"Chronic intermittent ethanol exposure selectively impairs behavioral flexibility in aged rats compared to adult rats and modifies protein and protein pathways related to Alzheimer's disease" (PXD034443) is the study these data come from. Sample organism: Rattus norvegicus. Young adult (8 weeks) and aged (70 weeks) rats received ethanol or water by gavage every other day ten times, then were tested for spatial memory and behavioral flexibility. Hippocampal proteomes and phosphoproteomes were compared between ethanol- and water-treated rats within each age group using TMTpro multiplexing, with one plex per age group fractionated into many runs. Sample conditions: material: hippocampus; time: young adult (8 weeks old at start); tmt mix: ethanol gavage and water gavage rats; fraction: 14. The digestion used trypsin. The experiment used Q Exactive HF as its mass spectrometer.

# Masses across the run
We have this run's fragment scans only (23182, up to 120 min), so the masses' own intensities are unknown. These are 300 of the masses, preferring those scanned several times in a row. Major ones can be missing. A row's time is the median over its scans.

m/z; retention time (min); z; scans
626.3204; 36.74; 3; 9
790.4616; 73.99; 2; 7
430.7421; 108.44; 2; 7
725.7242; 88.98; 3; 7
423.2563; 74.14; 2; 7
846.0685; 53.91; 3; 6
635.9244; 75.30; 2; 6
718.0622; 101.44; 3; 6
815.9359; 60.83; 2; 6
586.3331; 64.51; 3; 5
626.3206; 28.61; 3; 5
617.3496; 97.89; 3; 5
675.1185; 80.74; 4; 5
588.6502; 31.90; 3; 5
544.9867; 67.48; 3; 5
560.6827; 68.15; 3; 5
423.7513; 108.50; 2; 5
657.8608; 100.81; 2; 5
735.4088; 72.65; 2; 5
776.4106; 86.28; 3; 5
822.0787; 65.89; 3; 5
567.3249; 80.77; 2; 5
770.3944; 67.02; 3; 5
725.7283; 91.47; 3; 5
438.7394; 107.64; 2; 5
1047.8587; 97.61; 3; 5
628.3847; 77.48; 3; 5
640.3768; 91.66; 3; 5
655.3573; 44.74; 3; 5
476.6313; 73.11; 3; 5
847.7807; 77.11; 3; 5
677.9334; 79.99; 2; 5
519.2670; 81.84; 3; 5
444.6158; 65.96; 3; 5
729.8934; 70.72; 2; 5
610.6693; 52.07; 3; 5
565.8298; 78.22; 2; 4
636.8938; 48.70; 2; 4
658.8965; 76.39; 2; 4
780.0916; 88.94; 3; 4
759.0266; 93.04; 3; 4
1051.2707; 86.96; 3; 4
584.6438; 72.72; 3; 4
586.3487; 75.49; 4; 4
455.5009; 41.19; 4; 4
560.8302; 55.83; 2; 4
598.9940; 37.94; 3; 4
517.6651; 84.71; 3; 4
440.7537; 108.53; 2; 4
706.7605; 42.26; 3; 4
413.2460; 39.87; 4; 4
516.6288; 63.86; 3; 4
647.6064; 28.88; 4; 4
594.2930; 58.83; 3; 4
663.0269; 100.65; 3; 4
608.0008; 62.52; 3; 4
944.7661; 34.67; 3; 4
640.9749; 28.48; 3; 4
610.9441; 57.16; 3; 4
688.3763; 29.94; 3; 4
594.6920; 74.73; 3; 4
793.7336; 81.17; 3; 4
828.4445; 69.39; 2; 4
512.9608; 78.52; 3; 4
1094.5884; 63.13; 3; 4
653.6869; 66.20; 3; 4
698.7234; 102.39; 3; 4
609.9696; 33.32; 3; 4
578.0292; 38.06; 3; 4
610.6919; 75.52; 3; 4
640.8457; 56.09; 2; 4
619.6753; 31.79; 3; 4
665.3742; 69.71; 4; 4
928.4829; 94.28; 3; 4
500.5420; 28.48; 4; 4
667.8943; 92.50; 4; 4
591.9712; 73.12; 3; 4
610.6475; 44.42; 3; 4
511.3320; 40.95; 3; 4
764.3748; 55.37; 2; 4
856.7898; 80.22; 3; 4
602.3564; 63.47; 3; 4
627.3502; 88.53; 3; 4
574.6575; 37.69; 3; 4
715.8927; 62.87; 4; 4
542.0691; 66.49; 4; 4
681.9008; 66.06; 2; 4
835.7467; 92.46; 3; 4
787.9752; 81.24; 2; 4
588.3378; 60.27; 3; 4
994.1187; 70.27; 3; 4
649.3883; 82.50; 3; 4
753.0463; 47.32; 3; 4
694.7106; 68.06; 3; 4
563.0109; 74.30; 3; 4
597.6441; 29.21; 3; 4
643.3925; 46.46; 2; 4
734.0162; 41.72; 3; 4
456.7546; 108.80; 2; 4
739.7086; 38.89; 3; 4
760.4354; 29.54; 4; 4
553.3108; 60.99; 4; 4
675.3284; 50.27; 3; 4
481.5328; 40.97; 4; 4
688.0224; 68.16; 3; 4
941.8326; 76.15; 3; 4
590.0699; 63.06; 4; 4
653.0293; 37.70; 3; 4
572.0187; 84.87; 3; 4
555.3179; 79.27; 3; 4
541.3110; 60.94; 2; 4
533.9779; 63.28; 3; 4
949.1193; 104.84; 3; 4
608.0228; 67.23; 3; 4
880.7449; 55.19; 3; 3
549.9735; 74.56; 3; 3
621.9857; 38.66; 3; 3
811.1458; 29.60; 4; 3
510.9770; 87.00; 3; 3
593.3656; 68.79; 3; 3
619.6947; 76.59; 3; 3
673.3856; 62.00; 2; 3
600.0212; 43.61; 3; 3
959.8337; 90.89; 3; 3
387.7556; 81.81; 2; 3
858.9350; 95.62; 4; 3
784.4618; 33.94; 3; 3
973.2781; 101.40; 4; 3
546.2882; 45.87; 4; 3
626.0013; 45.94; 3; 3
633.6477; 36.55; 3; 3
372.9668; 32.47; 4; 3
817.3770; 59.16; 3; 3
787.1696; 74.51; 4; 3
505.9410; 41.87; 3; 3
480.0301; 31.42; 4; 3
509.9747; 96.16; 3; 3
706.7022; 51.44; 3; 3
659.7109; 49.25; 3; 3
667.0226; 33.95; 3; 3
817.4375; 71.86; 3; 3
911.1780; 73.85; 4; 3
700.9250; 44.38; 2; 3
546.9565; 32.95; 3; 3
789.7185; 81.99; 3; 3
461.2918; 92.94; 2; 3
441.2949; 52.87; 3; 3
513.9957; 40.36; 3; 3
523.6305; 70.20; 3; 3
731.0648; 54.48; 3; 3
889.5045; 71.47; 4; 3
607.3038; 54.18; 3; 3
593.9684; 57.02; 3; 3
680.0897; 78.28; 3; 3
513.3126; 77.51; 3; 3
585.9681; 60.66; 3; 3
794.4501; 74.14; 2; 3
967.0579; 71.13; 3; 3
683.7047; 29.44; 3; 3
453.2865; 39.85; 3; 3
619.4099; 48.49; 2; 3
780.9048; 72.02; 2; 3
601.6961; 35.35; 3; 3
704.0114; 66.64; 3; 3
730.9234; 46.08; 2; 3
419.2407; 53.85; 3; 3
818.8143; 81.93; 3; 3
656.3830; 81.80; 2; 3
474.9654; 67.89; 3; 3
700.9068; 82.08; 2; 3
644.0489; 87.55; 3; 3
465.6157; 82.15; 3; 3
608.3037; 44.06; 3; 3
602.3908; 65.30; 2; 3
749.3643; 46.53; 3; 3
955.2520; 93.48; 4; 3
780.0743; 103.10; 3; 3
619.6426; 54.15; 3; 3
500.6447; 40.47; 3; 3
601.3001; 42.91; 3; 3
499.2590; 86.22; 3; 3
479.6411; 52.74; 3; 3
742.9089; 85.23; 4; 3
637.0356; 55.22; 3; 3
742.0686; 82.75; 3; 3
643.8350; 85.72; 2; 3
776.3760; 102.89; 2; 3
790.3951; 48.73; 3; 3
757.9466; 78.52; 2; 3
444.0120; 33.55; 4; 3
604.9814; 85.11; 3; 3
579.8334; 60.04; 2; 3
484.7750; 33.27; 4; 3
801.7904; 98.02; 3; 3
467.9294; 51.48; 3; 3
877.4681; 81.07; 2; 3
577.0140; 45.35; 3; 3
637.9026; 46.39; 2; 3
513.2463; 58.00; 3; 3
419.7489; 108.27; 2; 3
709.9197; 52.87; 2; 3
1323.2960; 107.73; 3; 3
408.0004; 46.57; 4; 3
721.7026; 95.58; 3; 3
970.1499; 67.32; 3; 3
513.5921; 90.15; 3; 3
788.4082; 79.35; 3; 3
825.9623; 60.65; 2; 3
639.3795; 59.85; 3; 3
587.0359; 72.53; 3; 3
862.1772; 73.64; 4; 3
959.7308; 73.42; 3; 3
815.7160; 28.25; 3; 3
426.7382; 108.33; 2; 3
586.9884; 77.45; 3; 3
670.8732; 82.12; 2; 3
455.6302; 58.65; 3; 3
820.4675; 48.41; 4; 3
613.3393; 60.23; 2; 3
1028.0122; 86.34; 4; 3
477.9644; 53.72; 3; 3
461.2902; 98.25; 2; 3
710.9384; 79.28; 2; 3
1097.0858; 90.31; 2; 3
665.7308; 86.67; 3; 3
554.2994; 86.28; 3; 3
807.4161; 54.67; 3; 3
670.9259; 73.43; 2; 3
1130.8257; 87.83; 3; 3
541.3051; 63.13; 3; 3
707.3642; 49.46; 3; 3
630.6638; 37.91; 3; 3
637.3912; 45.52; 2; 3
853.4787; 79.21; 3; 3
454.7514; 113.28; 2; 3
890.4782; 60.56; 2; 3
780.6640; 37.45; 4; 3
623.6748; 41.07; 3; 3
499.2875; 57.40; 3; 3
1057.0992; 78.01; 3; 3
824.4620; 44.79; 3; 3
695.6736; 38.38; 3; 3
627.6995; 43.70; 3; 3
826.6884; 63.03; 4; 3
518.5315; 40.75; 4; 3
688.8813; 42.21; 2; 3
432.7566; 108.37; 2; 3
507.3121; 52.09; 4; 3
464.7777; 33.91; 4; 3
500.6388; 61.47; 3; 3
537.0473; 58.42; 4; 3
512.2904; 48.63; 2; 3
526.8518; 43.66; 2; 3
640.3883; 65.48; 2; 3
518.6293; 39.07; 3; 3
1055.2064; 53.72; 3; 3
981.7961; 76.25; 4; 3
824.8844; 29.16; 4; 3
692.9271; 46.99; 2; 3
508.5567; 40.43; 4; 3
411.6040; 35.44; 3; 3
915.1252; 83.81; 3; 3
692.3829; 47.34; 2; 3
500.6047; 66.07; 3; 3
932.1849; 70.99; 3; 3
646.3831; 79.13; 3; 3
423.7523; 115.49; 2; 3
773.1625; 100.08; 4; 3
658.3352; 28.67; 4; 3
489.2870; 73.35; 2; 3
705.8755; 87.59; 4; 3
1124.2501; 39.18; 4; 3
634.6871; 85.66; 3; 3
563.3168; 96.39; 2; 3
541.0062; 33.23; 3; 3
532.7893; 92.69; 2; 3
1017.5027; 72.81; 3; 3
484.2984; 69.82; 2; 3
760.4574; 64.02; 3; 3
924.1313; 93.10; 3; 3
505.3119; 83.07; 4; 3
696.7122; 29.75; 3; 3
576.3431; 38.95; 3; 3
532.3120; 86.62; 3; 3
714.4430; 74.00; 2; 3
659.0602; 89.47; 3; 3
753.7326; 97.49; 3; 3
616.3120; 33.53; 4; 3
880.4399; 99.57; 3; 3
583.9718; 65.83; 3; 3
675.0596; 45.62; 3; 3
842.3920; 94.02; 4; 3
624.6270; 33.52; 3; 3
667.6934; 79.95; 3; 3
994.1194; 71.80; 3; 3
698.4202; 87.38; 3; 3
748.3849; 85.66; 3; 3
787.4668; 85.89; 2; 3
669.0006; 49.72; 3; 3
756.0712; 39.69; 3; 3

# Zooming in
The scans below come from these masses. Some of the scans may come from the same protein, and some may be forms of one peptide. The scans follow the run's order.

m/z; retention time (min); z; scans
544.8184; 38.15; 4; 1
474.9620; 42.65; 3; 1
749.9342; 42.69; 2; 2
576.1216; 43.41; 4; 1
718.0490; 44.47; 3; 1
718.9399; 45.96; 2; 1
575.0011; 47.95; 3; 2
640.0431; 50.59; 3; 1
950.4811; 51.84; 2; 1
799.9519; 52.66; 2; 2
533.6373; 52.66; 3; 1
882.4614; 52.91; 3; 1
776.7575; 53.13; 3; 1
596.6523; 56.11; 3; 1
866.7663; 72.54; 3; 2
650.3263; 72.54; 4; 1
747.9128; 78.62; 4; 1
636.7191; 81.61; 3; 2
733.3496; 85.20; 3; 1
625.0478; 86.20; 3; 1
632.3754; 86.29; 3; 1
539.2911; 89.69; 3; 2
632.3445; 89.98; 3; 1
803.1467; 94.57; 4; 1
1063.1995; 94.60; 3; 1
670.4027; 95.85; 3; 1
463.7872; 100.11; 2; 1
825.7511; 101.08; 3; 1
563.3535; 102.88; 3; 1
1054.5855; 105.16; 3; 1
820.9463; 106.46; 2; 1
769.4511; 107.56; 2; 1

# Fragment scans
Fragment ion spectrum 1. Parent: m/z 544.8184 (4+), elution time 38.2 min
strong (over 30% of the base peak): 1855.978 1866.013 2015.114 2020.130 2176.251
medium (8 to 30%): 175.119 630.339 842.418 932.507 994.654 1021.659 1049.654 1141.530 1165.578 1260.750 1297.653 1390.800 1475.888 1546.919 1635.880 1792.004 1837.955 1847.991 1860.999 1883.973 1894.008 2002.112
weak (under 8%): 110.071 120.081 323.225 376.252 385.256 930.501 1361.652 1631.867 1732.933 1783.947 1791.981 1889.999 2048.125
Sequence: (+304.21)-AVSK(+304.21)PSRPDMNPIR
Certainty: strong, 90%
Protein: Cap-specific mRNA (nucleoside-2'-O-)-methyltransferase 1 (Cmtr1, Q5U2Z5)
Matched peaks: 2176.251: precursor | 630.339: y5 | 175.119: y1 | 1792.004: b11 | 842.418: y7 | 1165.578: y10-NH3 | 994.654: b4 | 1546.919: b9 | 376.252: b1 | 385.256: y3

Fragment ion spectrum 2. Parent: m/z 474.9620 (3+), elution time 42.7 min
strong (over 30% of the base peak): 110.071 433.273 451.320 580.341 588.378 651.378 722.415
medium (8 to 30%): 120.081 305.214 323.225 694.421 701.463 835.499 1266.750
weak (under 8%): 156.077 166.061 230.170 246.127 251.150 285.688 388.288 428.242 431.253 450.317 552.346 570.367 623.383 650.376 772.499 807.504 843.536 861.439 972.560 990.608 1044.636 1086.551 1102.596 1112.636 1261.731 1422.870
Sequence: (+304.21)-QFAAIHK(+304.21)
Certainty: very strong, 99%
Protein: Ubiquitin conjugation factor E4 A (Ube4a, Q6P7A2)
Matched peaks: 588.378: y2 | 722.415: b4 | 651.378: b3 | 110.071: imm(H) | 451.320: y1 | 580.341: b2 | 433.273: b1 | 835.499: b5 | 120.081: imm(F) | 305.214: intact tag | 701.463: y3 | 694.421: a4 | 772.499: y4 | 807.504: a5 | 1422.870: precursor | 552.346: a2 | 623.383: a3 | 843.536: y5 | 570.367: y2-H2O | 972.560: b6 | 251.150: int(IH) | 990.608: y6

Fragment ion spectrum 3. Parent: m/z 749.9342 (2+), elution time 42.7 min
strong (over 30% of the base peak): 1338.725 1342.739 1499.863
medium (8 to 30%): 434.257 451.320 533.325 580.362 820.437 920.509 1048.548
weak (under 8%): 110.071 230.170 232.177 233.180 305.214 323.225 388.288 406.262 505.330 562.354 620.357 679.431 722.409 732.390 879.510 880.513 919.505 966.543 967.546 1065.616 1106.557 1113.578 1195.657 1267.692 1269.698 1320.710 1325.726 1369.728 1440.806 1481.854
Sequence: (+304.21)-EVSEAVEK(+304.21)
Certainty: very strong, 99%
Protein: Megakaryocyte-associated tyrosine-protein kinase (Matk, P41243)
Matched peaks: 820.437: b5 | 434.257: b1 | 1048.548: b7 | 451.320: y1 | 580.362: y2 | 533.325: b2 | 620.357: b3 | 679.431: y3 | 1065.616: y7 | 919.505: b6 | 305.214: intact tag | 966.543: y6 | 406.262: a1 | 505.330: a2 | 879.510: y5 | 562.354: y2-H2O

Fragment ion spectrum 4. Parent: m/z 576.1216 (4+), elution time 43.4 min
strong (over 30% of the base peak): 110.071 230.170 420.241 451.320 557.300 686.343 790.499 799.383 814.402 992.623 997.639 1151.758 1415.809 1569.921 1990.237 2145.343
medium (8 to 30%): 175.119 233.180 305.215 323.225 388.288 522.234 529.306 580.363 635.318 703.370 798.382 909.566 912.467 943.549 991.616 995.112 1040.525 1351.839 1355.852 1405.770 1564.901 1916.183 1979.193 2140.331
Sequence: (+304.21)-GK(+304.21)DIGK(+304.21)PIEK(+304.21)
Certainty: strong, 90%
Protein: Endothelial differentiation-related factor 1 (Edf1, P69736)
Matched peaks: 790.499: y4 | 451.320: y1 | 305.215: intact tag | 909.566: b3 | 580.363: y2
Likely also present: (+304.21)-DHEQLYIMSER/3 at m/z 575.62, with 175.119: y1 | 522.234: y4 | 557.300: b2 | 635.318: y5 | 686.343: b3 | 798.382: y6 | 814.402: b4

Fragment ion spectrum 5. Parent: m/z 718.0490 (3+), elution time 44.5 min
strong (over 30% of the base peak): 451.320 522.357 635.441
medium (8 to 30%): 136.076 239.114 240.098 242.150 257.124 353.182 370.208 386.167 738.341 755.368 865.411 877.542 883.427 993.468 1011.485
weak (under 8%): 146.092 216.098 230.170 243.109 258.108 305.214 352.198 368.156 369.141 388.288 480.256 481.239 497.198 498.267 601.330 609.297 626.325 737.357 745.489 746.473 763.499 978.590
Sequence: QQLQQEQQYTNQLAK(+304.21)
Certainty: very strong, 99%
Protein: Syntaxin-7 (Stx7, O70257)
Matched peaks: 522.357: y2 | 451.320: y1 | 635.441: y3 | 136.076: imm(Y) | 240.098: b2-NH3 | 257.124: b2 | 993.468: b8-H2O | 353.182: b3-NH3 | 755.368: b6 | 370.208: b3 | 738.341: b6-NH3 | 865.411: b7-H2O | 1011.485: b8 | 239.114: b2-H2O | 877.542: y5 | 242.150: int(QL) | 386.167: int(QQE) | 883.427: b7 | 763.499: y4 | 746.473: y4-NH3 | 498.267: b4 | 368.156: int(QQE-H2O) | 480.256: b4-H2O | 243.109: int(NQ) | 481.239: b4-NH3 | 737.357: b6-H2O | 609.297: b5-NH3 | 258.108: int(QE) | 305.214: intact tag | 978.590: y6 | 352.198: b3-H2O | 745.489: y4-H2O | 216.098: int(TN) | 626.325: b5

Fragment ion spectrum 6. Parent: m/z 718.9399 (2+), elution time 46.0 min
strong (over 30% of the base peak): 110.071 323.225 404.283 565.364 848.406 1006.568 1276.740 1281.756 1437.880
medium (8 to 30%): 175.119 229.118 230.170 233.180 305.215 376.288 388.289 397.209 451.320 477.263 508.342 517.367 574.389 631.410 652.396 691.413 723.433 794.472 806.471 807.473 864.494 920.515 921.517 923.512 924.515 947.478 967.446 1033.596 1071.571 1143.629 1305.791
Sequence: (+304.21)-VLGGPGSGGK(+304.21)
Certainty: very strong, 99%
Protein: Zinc finger, SWIM-type containing 8 (Zswim8, A0A8I6B124)
Matched peaks: 404.283: b1 | 565.364: y3 | 451.320: y1 | 1033.596: y9 | 652.396: y4 | 305.215: intact tag | 376.288: a1 | 508.342: y2 | 631.410: b4 | 517.367: b2 | 920.515: y8 | 691.413: y5-H2O | 806.471: y6 | 574.389: b3

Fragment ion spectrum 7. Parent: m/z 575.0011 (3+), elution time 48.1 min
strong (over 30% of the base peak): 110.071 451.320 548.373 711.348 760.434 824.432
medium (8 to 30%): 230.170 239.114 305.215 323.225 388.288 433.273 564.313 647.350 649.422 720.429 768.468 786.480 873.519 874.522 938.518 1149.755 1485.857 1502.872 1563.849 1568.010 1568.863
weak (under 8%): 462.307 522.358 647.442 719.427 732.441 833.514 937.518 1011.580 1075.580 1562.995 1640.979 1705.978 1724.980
Sequence: (+304.21)-QMM(+15.99)LIHTPK(+304.21)
Certainty: very strong, 98%
Protein: ATP synthase F(0) complex subunit a (Mt-atp6, P05504)
Matched peaks: 548.373: y2 | 110.071: imm(H) | 711.348: b3 | 451.320: y1 | 824.432: b4 | 760.434: b4-CH4SO | 564.313: b2 | 649.422: y3 | 768.468: y4-H2O | 433.273: b1 | 647.350: b3-CH4SO | 305.215: intact tag | 873.519: b5-CH4SO | 786.480: y4 | 239.114: int(HT) | 937.518: b5

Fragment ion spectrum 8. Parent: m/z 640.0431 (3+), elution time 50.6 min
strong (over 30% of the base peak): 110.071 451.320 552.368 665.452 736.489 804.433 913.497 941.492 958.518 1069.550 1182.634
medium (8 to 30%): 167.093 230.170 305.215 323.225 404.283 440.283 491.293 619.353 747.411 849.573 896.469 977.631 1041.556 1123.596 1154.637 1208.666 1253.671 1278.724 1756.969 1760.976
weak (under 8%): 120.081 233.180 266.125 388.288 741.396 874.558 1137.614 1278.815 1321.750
Sequence: (+304.21)-WQQGHQLAITK(+304.21)
Certainty: very strong, 99%
Protein: Mitochondrial ribonuclease P catalytic subunit (Prorp, B5DF07)
Matched peaks: 1069.550: b6 | 110.071: imm(H) | 941.492: b5 | 804.433: b4 | 913.497: a5 | 552.368: y2 | 736.489: y4 | 451.320: y1 | 1182.634: b7 | 665.452: y3 | 747.411: b3 | 849.573: y5 | 1041.556: a6 | 1253.671: b8 | 619.353: b2 | 305.215: intact tag | 491.293: b1 | 1154.637: a7 | 977.631: y6 | 266.125: int(HQ)

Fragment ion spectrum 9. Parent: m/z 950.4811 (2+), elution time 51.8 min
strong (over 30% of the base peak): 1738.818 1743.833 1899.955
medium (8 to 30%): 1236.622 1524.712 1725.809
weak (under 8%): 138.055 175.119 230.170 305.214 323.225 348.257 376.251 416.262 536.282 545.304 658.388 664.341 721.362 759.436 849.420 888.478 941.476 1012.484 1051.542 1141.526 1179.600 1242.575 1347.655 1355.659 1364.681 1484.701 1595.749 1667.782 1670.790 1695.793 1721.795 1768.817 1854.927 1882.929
Sequence: (+304.21)-AC(+57.02)QGQYETIEQLR
Certainty: very strong, 99%
Protein: Potential RabGAP (Tbc1d10a, Q566D9)
Matched peaks: 1899.955: precursor | 1524.712: y12 | 1236.622: y10 | 376.251: b1 | 849.420: b5 | 759.436: y6 | 175.119: y1 | 416.262: y3 | 1012.484: b6 | 1051.542: y8 | 1141.526: b7 | 1364.681: y11 | 664.341: b3 | 536.282: b2 | 305.214: intact tag | 1242.575: b8 | 1484.701: b10 | 348.257: a1 | 888.478: y7 | 545.304: y4 | 721.362: b4 | 1179.600: y9 | 941.476: precursor-H2O^2 | 658.388: y5 | 1355.659: b9 | 1347.655: y11-NH3

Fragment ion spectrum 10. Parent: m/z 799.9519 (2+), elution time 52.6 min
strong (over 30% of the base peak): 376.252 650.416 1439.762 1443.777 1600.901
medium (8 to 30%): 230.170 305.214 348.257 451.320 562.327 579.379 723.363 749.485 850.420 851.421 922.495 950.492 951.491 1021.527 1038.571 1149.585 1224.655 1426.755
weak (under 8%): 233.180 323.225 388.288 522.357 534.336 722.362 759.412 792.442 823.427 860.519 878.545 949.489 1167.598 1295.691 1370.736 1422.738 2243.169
Sequence: (+304.21)-AWC(+57.02)QVAQK(+304.21)
Certainty: very strong, 99%
Protein: Glutamate decarboxylase 2 (Gad2, Q05683)
Matched peaks: 650.416: y3 | 376.252: b1 | 451.320: y1 | 579.379: y2 | 305.214: intact tag | 749.485: y4 | 562.327: b2 | 850.420: b4 | 348.257: a1 | 949.489: b5 | 534.336: a2 | 722.362: b3 | 860.519: y5-NH3

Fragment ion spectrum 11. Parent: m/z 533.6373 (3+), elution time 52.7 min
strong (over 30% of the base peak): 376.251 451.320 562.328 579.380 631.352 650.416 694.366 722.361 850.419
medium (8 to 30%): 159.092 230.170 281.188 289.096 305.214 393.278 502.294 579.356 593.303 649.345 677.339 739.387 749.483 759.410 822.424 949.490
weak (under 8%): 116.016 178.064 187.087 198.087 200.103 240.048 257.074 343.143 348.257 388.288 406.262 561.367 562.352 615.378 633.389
The same neutral mass as scan 10, at another charge and at about the same time. The peaks in common include scan 10's b2, b3, b4, b5, y1, y2, y3 and y4.
Sequence: (+304.21)-AWC(+57.02)QVAQK(+304.21)
Certainty: very strong, 99%
Protein: Glutamate decarboxylase 2 (Gad2, Q05683)
Matched peaks: 562.328: b2 | 650.416: y3 | 722.361: b3 | 451.320: y1 | 850.419: b4 | 376.251: b1 | 579.380: y2 | 694.366: a3 | 822.424: a4 | 159.092: imm(W) | 305.214: intact tag | 289.096: int(C(+57.02)Q) | 749.483: y4 | 949.490: b5 | 348.257: a1 | 562.352: y2-NH3 | 633.389: y3-NH3 | 561.367: y2-H2O | 200.103: int(AQ)

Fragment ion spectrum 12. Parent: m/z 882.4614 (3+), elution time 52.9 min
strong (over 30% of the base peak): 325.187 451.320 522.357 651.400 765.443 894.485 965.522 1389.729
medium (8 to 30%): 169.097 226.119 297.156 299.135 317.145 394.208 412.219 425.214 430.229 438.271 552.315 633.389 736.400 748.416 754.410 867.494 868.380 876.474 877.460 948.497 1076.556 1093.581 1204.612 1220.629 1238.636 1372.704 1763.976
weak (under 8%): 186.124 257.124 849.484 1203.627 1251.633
Sequence: LGSTAPQVLNTSSPAQQAENEAK(+304.21)
Certainty: very strong, 99%
Protein: NSFL1 cofactor p47 (Nsfl1c, O35987)
Matched peaks: 522.357: y2 | 451.320: y1 | 765.443: y4 | 965.522: y6 | 894.485: y5 | 651.400: y3 | 325.187: int(PQV) | 1389.729: y10 | 297.156: int(APQ) | 226.119: int(PQ) | 1093.581: y7 | 425.214: int(PAQQ) | 438.271: int(PQVL) | 754.410: b8 | 1372.704: y10-NH3 | 1076.556: y7-NH3 | 877.460: y5-NH3 | 412.219: b5-H2O | 633.389: y3-H2O | 1238.636: b13-H2O | 736.400: b8-H2O | 948.497: y6-NH3 | 552.315: int(PQVLN) | 430.229: b5 | 1204.612: y8-NH3 | 748.416: y4-NH3 | 867.494: b9 | 317.145: int(GSTA) | 169.097: int(AP) | 257.124: int(QQ) | 849.484: b9-H2O | 1203.627: y8-H2O

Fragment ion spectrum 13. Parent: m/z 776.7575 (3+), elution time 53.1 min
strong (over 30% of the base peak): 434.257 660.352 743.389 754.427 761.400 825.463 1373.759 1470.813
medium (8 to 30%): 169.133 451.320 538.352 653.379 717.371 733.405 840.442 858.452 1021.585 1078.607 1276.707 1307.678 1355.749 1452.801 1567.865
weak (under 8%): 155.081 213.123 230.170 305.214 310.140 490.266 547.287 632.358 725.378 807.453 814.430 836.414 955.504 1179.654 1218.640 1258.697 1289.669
Sequence: (+304.21)-EPETPPPPTGPVATDSK(+304.21)
Certainty: very strong, 99%
Protein: UPF0235 protein C15orf40 homolog (Q505I4)
Matched peaks: 761.400: b4 | 743.389: b4-H2O | 1373.759: y11 | 434.257: b1 | 754.427: y4 | 825.463: y5 | 1470.813: y12 | 660.352: b3 | 538.352: y2 | 1567.865: y13 | 1276.707: y10 | 1021.585: y7 | 653.379: y3 | 840.442: b5-H2O | 733.405: a4 | 1355.749: y11-H2O | 1078.607: y8 | 451.320: y1 | 858.452: b5 | 1307.678: b10 | 1452.801: y12-H2O | 490.266: int(PPPPT) | 1179.654: y9 | 955.504: b6 | 547.287: int(PPPPTG) | 1289.669: b10-H2O | 807.453: y5-H2O | 305.214: intact tag | 632.358: a3 | 155.081: int(GP) | 1258.697: y10-H2O

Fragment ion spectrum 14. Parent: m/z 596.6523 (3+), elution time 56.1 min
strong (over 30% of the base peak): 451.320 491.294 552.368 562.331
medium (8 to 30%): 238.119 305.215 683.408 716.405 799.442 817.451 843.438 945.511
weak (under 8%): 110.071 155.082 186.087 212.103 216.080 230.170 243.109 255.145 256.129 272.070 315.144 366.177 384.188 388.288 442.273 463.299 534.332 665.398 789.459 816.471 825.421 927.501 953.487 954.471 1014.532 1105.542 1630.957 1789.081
Sequence: (+304.21)-WAPGTQC(+57.02)MTK(+304.21)
Certainty: very strong, 99%
Protein: Megakaryocyte-associated tyrosine-protein kinase (Matk, P41243)
Matched peaks: 562.331: b2 | 552.368: y2 | 491.294: b1 | 451.320: y1 | 683.408: y3 | 843.438: y4 | 716.405: b4 | 817.451: b5 | 238.119: int(PGT-H2O) | 799.442: b5-H2O | 945.511: b6 | 305.215: intact tag | 927.501: b6-H2O | 463.299: a1 | 1105.542: b7 | 384.188: int(PGTQ) | 155.082: int(PG) | 534.332: a2 | 789.459: a5 | 256.129: int(PGT) | 665.398: y3-H2O | 825.421: y4-H2O | 953.487: y5-H2O | 954.471: y5-NH3

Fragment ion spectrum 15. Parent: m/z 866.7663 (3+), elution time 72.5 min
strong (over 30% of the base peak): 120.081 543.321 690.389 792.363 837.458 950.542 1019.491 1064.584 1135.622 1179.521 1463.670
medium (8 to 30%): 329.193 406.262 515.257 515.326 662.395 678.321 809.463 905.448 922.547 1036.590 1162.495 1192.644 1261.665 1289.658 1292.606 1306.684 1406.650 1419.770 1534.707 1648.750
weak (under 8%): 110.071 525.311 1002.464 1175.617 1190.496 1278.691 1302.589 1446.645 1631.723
Sequence: (+304.21)-THFFLNAGNLC(+57.02)NLNYGEGPR
Certainty: very strong, 99%
Protein: Sorting and assembly machinery component 50 homolog (Samm50, Q6AXV4)
Matched peaks: 690.389: b3 | 543.321: b2 | 837.458: b4 | 1179.521: y10 | 120.081: imm(F) | 1064.584: b6 | 1019.491: y9 | 950.542: b5 | 792.363: y7 | 1135.622: b7 | 1463.670: y13 | 1306.684: b9 | 809.463: a4 | 329.193: y3 | 1292.606: y11 | 1192.644: b8 | 905.448: y8 | 662.395: a3 | 515.326: a2 | 678.321: y6 | 1648.750: y15 | 515.257: y5 | 1534.707: y14 | 1419.770: b10 | 1406.650: y12 | 1289.658: b9-NH3 | 406.262: b1 | 922.547: a5 | 1162.495: y10-NH3 | 1036.590: a6 | 1446.645: y13-NH3 | 1278.691: a9 | 1175.617: b8-NH3 | 110.071: imm(H) | 1631.723: y15-NH3 | 1002.464: y9-NH3 | 525.311: b2-H2O

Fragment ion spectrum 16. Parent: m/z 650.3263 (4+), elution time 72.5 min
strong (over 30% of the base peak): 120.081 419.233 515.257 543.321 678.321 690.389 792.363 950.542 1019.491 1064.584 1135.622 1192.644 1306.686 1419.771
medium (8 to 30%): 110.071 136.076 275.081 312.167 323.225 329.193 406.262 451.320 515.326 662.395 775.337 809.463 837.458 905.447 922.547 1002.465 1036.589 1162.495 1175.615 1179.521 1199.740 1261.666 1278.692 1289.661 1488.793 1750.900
Same neutral mass as scan 15, at another charge and at about the same time. Shared peaks include scan 15's b10, y3, y5, y6, y7, y8, y9 and y10.
Sequence: (+304.21)-THFFLNAGNLC(+57.02)NLNYGEGPR
Certainty: very strong, 99%
Protein: Sorting and assembly machinery component 50 homolog (Samm50, Q6AXV4)
Matched peaks: 1306.686: b9 | 1064.584: b6 | 792.363: y7 | 1192.644: b8 | 1135.622: b7 | 690.389: b3 | 543.321: b2 | 950.542: b5 | 678.321: y6 | 120.081: imm(F) | 1419.771: b10 | 419.233: b4^2 | 515.257: y5 | 1019.491: y9 | 329.193: y3 | 905.447: y8 | 1278.692: a9 | 110.071: imm(H) | 837.458: b4 | 136.076: imm(Y) | 1289.661: b9-NH3 | 809.463: a4 | 775.337: y7-NH3 | 1179.521: y10 | 1002.465: y9-NH3 | 1175.615: b8-NH3 | 275.081: int(C(+57.02)N) | 515.326: a2 | 662.395: a3 | 312.167: y3-NH3 | 1036.589: a6 | 922.547: a5 | 1162.495: y10-NH3 | 406.262: b1

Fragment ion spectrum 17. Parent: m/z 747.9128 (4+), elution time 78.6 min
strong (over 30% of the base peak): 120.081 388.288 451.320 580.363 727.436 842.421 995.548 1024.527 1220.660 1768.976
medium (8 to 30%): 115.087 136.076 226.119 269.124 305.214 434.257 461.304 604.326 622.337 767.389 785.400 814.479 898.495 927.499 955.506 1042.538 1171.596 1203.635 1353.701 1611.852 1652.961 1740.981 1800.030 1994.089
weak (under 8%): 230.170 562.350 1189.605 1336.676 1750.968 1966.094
Sequence: (+304.21)-ETSYGLSFFK(+304.21)PQPGNFEK(+304.21)
Certainty: very strong, 99%
Protein: Sorting and assembly machinery component 50 homolog (Samm50, Q6AXV4)
Matched peaks: 995.548: y6 | 842.421: b5 | 1768.976: b10 | 120.081: imm(F) | 451.320: y1 | 1220.660: y8 | 1024.527: b7-H2O | 727.436: y3 | 580.363: y2 | 305.214: intact tag | 136.076: imm(Y) | 622.337: b3 | 1042.538: b7 | 785.400: b4 | 955.506: b6 | 1740.981: a10 | 1994.089: b12 | 226.119: int(PQ) | 814.479: int(SFFK(+304.21)) | 604.326: b3-H2O | 1652.961: y9 | 898.495: y5 | 269.124: int(PGN) | 1203.635: y8-NH3 | 434.257: b1 | 767.389: b4-H2O | 1800.030: y10 | 1171.596: b8-H2O | 1336.676: b9 | 1966.094: a12 | 562.350: y2-H2O | 1189.605: b8 | 1750.968: b10-H2O

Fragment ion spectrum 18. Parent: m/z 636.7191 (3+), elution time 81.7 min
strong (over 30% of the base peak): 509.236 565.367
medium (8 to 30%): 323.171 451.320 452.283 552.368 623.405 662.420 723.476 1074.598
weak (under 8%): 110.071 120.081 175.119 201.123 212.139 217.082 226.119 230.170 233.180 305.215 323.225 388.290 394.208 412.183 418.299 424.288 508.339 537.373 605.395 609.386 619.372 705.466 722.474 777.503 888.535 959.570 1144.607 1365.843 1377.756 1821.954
Sequence: (+304.21)-FLPPQADIVATK(+304.21)
Certainty: very strong, 99%
Protein: Amino acid transporter heavy chain SLC3A2 (Slc3a2, Q794F9)
Matched peaks: 565.367: b2 | 509.236: int(PPQAD) | 623.405: y3 | 451.320: y1 | 552.368: y2 | 452.283: b1 | 662.420: b3 | 323.171: int(PPQ) | 722.474: y4 | 412.183: int(PQAD) | 305.215: intact tag | 605.395: y3-H2O | 120.081: imm(F) | 537.373: a2 | 424.288: a1 | 226.119: int(PQ) | 394.208: int(PPQA)

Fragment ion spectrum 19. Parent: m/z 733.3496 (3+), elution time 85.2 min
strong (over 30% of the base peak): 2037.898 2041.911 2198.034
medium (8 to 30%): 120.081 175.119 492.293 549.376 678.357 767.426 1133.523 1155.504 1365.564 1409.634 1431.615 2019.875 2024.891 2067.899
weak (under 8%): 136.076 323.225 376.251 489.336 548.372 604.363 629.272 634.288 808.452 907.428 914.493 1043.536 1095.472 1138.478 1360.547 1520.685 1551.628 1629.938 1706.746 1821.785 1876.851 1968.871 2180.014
Sequence: (+304.21)-ALYDFEPENDGELGFR with a sodium ion in place of a proton (+21.982 Da); the site is not settled
Certainty: strong, 90%
Protein: Endophilin-A2 (Sh3gl1, O35964)
Matched peaks: 2198.034: precursor | 1431.615: y12 | 678.357: y6 | 767.426: b4 | 1155.504: y10 | 175.119: y1 | 120.081: imm(F) | 492.293: y4 | 1138.478: y10-NH3 | 1520.685: b10 | 489.336: b2 | 1706.746: b12 | 907.428: y8 | 376.251: b1 | 1043.536: b6 | 1876.851: b14 | 914.493: b5 | 136.076: imm(Y)

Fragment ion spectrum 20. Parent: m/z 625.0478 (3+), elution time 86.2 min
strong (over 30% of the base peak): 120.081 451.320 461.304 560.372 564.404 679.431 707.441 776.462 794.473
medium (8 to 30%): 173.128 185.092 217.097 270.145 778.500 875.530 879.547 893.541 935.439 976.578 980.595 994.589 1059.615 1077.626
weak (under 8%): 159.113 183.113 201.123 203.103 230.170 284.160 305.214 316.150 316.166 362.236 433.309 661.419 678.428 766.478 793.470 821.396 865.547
Sequence: (+304.21)-GVVFSVTTVDLK(+304.21)
Certainty: very strong, 99%
Protein: Chloride intracellular channel protein (Clic4, G3V8C4)
Matched peaks: 776.462: b5-H2O | 794.473: b5 | 560.372: b3 | 679.431: y3 | 707.441: b4 | 451.320: y1 | 564.404: y2 | 461.304: b2 | 120.081: imm(F) | 875.530: b6-H2O | 778.500: y4 | 893.541: b6 | 1077.626: b8-H2O | 976.578: b7-H2O | 185.092: int(TT-H2O) | 879.547: y5 | 994.589: b7 | 173.128: int(VT-CO) | 980.595: y6 | 201.123: int(VT) | 203.103: int(TT) | 305.214: intact tag | 865.547: a6 | 316.150: int(TVD) | 362.236: b1 | 183.113: int(VT-H2O) | 661.419: y3-H2O | 766.478: a5 | 433.309: a2

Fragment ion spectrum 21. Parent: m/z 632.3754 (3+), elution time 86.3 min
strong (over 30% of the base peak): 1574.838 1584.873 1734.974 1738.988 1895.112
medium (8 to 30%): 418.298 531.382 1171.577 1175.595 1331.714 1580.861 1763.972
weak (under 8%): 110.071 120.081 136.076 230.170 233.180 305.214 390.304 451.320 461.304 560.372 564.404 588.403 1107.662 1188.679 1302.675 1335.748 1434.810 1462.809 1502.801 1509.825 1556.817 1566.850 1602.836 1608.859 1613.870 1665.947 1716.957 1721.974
Sequence: (+304.21)-GVVFSVTTVDLK(+304.21) and a sodium ion in place of a proton (+21.982 Da), position not fixed by the fragments
Certainty: weak, 40%
Other contenders: something unlisted - weak, 60%
Protein: Chloride intracellular channel protein (Clic4, G3V8C4), if the peptide is right
Matched peaks: 1895.112: precursor | 1331.714: b10 | 564.404: y2 | 305.214: intact tag | 451.320: y1 | 1335.748: y9 | 1434.810: y10 | 1188.679: y8 | 560.372: b3 | 120.081: imm(F) | 461.304: b2

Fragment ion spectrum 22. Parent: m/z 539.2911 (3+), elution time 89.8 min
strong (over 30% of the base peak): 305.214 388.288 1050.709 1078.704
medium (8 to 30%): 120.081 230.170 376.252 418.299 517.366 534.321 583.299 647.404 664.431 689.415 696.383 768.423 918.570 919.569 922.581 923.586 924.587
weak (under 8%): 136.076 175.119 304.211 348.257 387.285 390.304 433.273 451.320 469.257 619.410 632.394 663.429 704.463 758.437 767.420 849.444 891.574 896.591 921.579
Sequence: unassigned

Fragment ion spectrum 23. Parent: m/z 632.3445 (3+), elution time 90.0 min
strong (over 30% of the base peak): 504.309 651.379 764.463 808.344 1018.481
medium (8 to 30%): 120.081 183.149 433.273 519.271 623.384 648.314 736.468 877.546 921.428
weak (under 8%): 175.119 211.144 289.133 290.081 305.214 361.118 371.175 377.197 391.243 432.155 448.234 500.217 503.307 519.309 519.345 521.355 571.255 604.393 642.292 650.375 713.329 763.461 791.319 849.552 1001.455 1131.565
Sequence: (+304.21)-QAFLLPIC(+57.02)EAAAMR
Certainty: very strong, 99%
Protein: Ral GTPase-activating protein subunit alpha-1 (Ralgapa1, O55007)
Matched peaks: 1018.481: y9 | 651.379: b3 | 764.463: b4 | 808.344: y7 | 504.309: b2 | 120.081: imm(F) | 183.149: int(LP-CO) | 921.428: y8 | 877.546: b5 | 433.273: b1 | 519.271: y5 | 648.314: y6 | 623.384: a3 | 736.468: a4 | 175.119: y1 | 211.144: int(LP) | 1131.565: y10 | 361.118: int(C(+57.02)EA) | 448.234: y4 | 371.175: int(PIC(+57.02)) | 305.214: intact tag | 500.217: int(PIC(+57.02)E) | 571.255: int(PIC(+57.02)EA) | 290.081: int(C(+57.02)E) | 849.552: a5 | 377.197: y3 | 1001.455: y9-NH3 | 642.292: int(PIC(+57.02)EAA) | 432.155: int(C(+57.02)EAA) | 791.319: y7-NH3 | 289.133: y2-NH3

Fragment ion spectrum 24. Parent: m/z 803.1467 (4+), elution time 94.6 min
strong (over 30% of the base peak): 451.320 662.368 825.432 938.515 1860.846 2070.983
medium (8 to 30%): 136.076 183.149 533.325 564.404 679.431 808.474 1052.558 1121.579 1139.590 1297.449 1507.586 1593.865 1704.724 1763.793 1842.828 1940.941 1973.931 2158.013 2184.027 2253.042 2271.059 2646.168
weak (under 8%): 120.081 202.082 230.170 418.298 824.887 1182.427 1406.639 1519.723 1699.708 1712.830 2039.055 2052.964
Sequence: no reliable match

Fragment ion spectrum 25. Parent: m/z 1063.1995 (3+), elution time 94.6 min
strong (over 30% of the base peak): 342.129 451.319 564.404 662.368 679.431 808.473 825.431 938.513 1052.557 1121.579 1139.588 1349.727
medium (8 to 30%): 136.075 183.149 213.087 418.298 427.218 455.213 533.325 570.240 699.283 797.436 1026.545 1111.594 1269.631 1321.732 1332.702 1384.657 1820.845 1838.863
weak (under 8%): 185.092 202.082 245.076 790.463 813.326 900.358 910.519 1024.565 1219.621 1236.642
Sequence: (+304.21)-LDEYLNSPLPDEIDENSMEDIK(+304.21)
Certainty: very strong, 99%
Protein: Chloride intracellular channel protein (Clic4, G3V8C4)
Matched peaks: 938.513: b5 | 825.431: b4 | 451.319: y1 | 1139.588: b7 | 1052.557: b6 | 342.129: int(PDE) | 1121.579: b7-H2O | 564.404: y2 | 808.473: y4 | 662.368: b3 | 1349.727: b9 | 679.431: y3 | 1026.545: y6 | 570.240: int(PDEID) | 533.325: b2 | 1838.863: y13 | 213.087: int(PD) | 1384.657: y9 | 455.213: int(LPDE) | 797.436: a4 | 418.298: b1 | 136.075: imm(Y) | 1820.845: y13-H2O | 1332.702: b9-NH3 | 699.283: int(PDEIDE) | 1321.732: a9 | 1111.594: a7 | 1269.631: y8 | 910.519: a5 | 245.076: int(DE) | 790.463: y4-H2O | 185.092: int(SP) | 1236.642: b8 | 1024.565: a6 | 202.082: int(NS) | 1219.621: b8-NH3

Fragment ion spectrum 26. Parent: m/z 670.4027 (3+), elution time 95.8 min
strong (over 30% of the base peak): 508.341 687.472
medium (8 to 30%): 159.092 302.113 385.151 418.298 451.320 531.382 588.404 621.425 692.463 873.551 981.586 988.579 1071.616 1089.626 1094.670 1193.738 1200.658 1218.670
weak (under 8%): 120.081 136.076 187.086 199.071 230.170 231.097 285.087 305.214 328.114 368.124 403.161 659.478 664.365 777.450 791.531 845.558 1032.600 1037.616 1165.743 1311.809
Sequence: (+304.21)-ILGVWDTEVALGK(+304.21)
Certainty: very strong, 99%
Protein: Aspartic peptidase, retroviral-like 1 (Asprv1, A0ABK0L4Q6)
Matched peaks: 687.472: b4 | 508.341: y2 | 873.551: b5 | 621.425: y3 | 159.092: imm(W) | 988.579: b6 | 692.463: y4 | 588.404: b3 | 1071.616: b7-H2O | 1200.658: b8-H2O | 451.320: y1 | 385.151: int(WDT-H2O) | 1218.670: b8 | 1089.626: b7 | 302.113: int(WD) | 418.298: b1 | 531.382: b2 | 659.478: a4 | 791.531: y5 | 305.214: intact tag | 231.097: int(TE) | 845.558: a5 | 403.161: int(WDT)

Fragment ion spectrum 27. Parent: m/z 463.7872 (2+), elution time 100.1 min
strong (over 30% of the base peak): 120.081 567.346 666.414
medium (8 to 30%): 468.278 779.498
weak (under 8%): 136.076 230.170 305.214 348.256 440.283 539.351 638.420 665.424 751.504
Sequence: unassigned

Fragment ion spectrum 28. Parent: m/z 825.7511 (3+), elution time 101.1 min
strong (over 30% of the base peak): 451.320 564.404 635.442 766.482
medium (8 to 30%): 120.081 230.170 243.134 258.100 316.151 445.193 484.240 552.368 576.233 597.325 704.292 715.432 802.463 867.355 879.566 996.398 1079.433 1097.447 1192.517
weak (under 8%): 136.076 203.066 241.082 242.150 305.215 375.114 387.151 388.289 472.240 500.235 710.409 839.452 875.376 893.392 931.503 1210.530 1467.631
Sequence: SDLEMQYETLQEELMALK(+304.21)
Certainty: very strong, 99%
Protein: Keratin, type I cytoskeletal 9 (KRT9, P35527, Homo sapiens) (or a close relative), a common contaminant
Matched peaks: 451.320: y1 | 564.404: y2 | 635.442: y3 | 766.482: y4 | 445.193: b4 | 316.151: b3 | 704.292: b6 | 243.134: int(LE) | 867.355: b7 | 879.566: y5 | 1079.433: b9-H2O | 1097.447: b9 | 576.233: b5 | 1192.517: b10-H2O | 996.398: b8 | 136.076: imm(Y) | 387.151: int(QEE) | 305.215: intact tag | 500.235: int(LQEE) | 1210.530: b10 | 203.066: b2 | 1467.631: b12 | 242.150: int(LQ) | 472.240: int(ETLQ)

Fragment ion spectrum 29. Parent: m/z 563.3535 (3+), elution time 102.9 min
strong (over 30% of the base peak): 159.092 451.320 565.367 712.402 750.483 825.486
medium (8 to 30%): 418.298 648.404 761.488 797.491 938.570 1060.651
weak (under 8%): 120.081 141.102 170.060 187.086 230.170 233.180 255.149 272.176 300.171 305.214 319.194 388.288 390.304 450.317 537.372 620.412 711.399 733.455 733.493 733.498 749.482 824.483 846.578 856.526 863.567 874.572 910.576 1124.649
Sequence: (+304.21)-LFM(+15.99)ILWLK(+304.21)
Certainty: very strong, 99%
Protein: Chloride intracellular channel protein (Clic4, G3V8C4) (or a close relative)
Matched peaks: 712.402: b3 | 565.367: b2 | 451.320: y1 | 825.486: b4 | 750.483: y3 | 159.092: imm(W) | 418.298: b1 | 938.570: b5 | 648.404: b3-CH4SO | 761.488: b4-CH4SO | 797.491: a4 | 1060.651: b6-CH4SO | 120.081: imm(F) | 874.572: b5-CH4SO | 272.176: int(LW-CO) | 1124.649: b6 | 305.214: intact tag | 863.567: y4 | 733.455: y3-NH3 | 390.304: a1 | 537.372: a2 | 300.171: int(LW) | 910.576: a5

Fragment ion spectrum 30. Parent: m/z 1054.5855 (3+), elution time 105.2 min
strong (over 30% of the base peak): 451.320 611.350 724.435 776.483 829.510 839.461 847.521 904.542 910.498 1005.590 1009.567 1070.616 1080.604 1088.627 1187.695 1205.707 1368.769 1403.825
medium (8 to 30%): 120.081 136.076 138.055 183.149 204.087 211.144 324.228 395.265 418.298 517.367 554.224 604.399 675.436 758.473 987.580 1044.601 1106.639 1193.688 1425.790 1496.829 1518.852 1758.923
Sequence: (+304.21)-LVSATAGTTVYGAFDPLLAVADIC(+57.02)K(+304.21)
Certainty: very strong, 99%
Protein: Glutamate decarboxylase 2 (Gad2, Q05683)
Matched peaks: 1187.695: b10-H2O | 1088.627: b9-H2O | 910.498: y5 | 611.350: y2 | 1080.604: y7 | 839.461: y4 | 1403.825: y10 | 1009.567: y6 | 847.521: b6 | 904.542: b7 | 451.320: y1 | 776.483: b5 | 1005.590: b8 | 724.435: y3 | 1205.707: b10 | 829.510: b6-H2O | 1368.769: b11 | 1758.923: b15 | 1106.639: b9 | 675.436: b4 | 987.580: b8-H2O | 1496.829: b13 | 517.367: b2 | 758.473: b5-H2O | 1425.790: b12 | 183.149: int(PL-CO) | 211.144: int(PL) | 1193.688: y8 | 324.228: int(PLL) | 120.081: imm(F) | 418.298: b1 | 395.265: int(PLLA) | 136.076: imm(Y) | 1518.852: y11 | 604.399: b3

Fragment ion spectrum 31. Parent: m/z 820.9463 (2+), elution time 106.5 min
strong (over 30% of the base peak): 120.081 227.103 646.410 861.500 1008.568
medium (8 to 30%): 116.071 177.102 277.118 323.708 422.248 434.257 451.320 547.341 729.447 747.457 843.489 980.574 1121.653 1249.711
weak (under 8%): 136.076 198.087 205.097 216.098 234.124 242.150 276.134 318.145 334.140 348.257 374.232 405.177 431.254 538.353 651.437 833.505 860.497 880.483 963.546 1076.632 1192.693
Sequence: (+304.21)-EIVTNFLAGFEP
Certainty: very strong, 99%
Protein: ATP synthase F(1) complex subunit alpha, mitochondrial (Atp5f1a, P15999)
Matched peaks: 1008.568: b6 | 861.500: b5 | 120.081: imm(F) | 646.410: b3 | 227.103: y2-H2O | 729.447: b4-H2O | 547.341: b2 | 747.457: b4 | 1121.653: b7 | 116.071: y1 | 980.574: a6 | 177.102: int(GF-CO) | 434.257: b1 | 1249.711: b9 | 843.489: b5-H2O | 277.118: int(FE) | 205.097: int(GF) | 216.098: int(TN) | 1192.693: b8 | 276.134: int(AGF) | 334.140: int(GFE) | 833.505: a5 | 198.087: int(TN-H2O) | 242.150: int(LAG) | 405.177: int(AGFE)

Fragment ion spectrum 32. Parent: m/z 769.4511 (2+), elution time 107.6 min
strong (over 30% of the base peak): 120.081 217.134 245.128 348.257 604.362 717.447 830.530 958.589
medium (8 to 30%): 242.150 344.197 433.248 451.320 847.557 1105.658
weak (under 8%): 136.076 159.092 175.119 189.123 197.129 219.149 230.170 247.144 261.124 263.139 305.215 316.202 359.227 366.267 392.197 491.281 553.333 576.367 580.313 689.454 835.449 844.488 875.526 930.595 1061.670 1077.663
Sequence: (+304.21)-EGLLLQFPFVA
Certainty: very strong, 99%
Protein: Amino acid transporter heavy chain SLC3A2 (Slc3a2, Q794F9)
Matched peaks: 717.447: b4 | 830.530: b5 | 958.589: b6 | 245.128: int(FP) | 120.081: imm(F) | 604.362: b3 | 217.134: int(FP-CO) | 1105.658: b7 | 433.248: y4 | 344.197: int(PFV) | 242.150: int(LQ) | 1077.663: a7 | 930.595: a6 | 576.367: a3 | 689.454: a4 | 491.281: b2 | 392.197: int(FPF) | 305.215: intact tag | 219.149: int(FV-CO) | 247.144: int(FV) | 189.123: y2 | 580.313: y5

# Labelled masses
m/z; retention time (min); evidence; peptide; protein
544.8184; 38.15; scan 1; (+304.21)-AVSK(+304.21)PSRPDMNPIR; Cmtr1
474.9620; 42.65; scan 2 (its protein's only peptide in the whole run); (+304.21)-QFAAIHK(+304.21); Ube4a (rests on one peptide)
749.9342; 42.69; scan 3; (+304.21)-EVSEAVEK(+304.21); Matk
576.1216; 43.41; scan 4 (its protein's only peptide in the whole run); (+304.21)-GK(+304.21)DIGK(+304.21)PIEK(+304.21); Edf1 (rests on one peptide)
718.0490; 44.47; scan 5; QQLQQEQQYTNQLAK(+304.21); Stx7
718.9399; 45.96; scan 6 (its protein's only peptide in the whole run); (+304.21)-VLGGPGSGGK(+304.21); Zswim8 (rests on one peptide)
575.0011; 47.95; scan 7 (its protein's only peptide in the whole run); (+304.21)-QMM(+15.99)LIHTPK(+304.21); Mt-atp6 (rests on one peptide)
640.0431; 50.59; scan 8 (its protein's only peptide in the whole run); (+304.21)-WQQGHQLAITK(+304.21); Prorp (rests on one peptide)
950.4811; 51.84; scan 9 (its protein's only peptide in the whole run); (+304.21)-AC(+57.02)QGQYETIEQLR; Tbc1d10a (rests on one peptide)
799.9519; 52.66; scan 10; (+304.21)-AWC(+57.02)QVAQK(+304.21); Gad2
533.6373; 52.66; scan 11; (+304.21)-AWC(+57.02)QVAQK(+304.21); Gad2
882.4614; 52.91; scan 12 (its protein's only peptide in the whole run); LGSTAPQVLNTSSPAQQAENEAK(+304.21); Nsfl1c (rests on one peptide)
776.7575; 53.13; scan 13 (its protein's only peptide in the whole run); (+304.21)-EPETPPPPTGPVATDSK(+304.21); UPF0235 protein C15orf40 homolog (Q505I4) (rests on one peptide)
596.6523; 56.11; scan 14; (+304.21)-WAPGTQC(+57.02)MTK(+304.21); Matk
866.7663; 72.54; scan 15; (+304.21)-THFFLNAGNLC(+57.02)NLNYGEGPR; Samm50
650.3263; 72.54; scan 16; (+304.21)-THFFLNAGNLC(+57.02)NLNYGEGPR; Samm50
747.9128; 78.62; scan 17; (+304.21)-ETSYGLSFFK(+304.21)PQPGNFEK(+304.21); Samm50
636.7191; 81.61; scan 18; (+304.21)-FLPPQADIVATK(+304.21); Slc3a2
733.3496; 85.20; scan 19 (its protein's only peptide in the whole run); (+304.21)-ALYDFEPENDGELGFR plus a sodium ion in place of a proton (+21.982 Da), site not determined; Sh3gl1 (rests on one peptide)
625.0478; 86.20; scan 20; (+304.21)-GVVFSVTTVDLK(+304.21); Clic4
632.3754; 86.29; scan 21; (+304.21)-GVVFSVTTVDLK(+304.21), carrying a sodium ion in place of a proton (+21.982 Da) at an undetermined site (only a guess); Clic4, if the peptide is right
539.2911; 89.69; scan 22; not assigned; -
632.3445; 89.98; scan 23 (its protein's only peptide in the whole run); (+304.21)-QAFLLPIC(+57.02)EAAAMR; Ralgapa1 (rests on one peptide)
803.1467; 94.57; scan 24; not assigned; -
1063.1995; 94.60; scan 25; (+304.21)-LDEYLNSPLPDEIDENSMEDIK(+304.21); Clic4
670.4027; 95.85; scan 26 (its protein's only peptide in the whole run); (+304.21)-ILGVWDTEVALGK(+304.21); Asprv1 (rests on one peptide)
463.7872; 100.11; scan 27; not assigned; -
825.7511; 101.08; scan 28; SDLEMQYETLQEELMALK(+304.21); KRT9 of Homo sapiens (or a close relative), a contaminant
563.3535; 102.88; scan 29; (+304.21)-LFM(+15.99)ILWLK(+304.21); Clic4 (or a close relative)
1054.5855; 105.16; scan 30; (+304.21)-LVSATAGTTVYGAFDPLLAVADIC(+57.02)K(+304.21); Gad2
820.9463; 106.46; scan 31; (+304.21)-EIVTNFLAGFEP; Atp5f1a
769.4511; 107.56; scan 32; (+304.21)-EGLLLQFPFVA; Slc3a2

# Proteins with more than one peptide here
- Scans 3 and 14: 2 peptides of Megakaryocyte-associated tyrosine-protein kinase (Matk, P41243). These scans cover residues 6-15 and 392-399 of its 467 residues.
- Scans 10, 11 and 30: 2 peptides of Glutamate decarboxylase 2 (Gad2, Q05683). These scans cover residues 28-35 and 331-355 of its 585 residues.
- Scans 15, 16 and 17: 2 peptides of Sorting and assembly machinery component 50 homolog (Samm50, Q6AXV4). These scans cover residues 169-186 and 393-412 of its 469 residues.
- Scans 18 and 32: 2 peptides of Amino acid transporter heavy chain SLC3A2 (Slc3a2, Q794F9). These scans cover residues 212-223 and 517-527 of its 527 residues.
- Scans 20, 25 and 29: 3 peptides of Chloride intracellular channel protein (Clic4, G3V8C4). These scans cover residues 41-60 and 151-172 of its 253 residues. 1 of the peptides could also come from a close relative. Scan 21 may belong here too.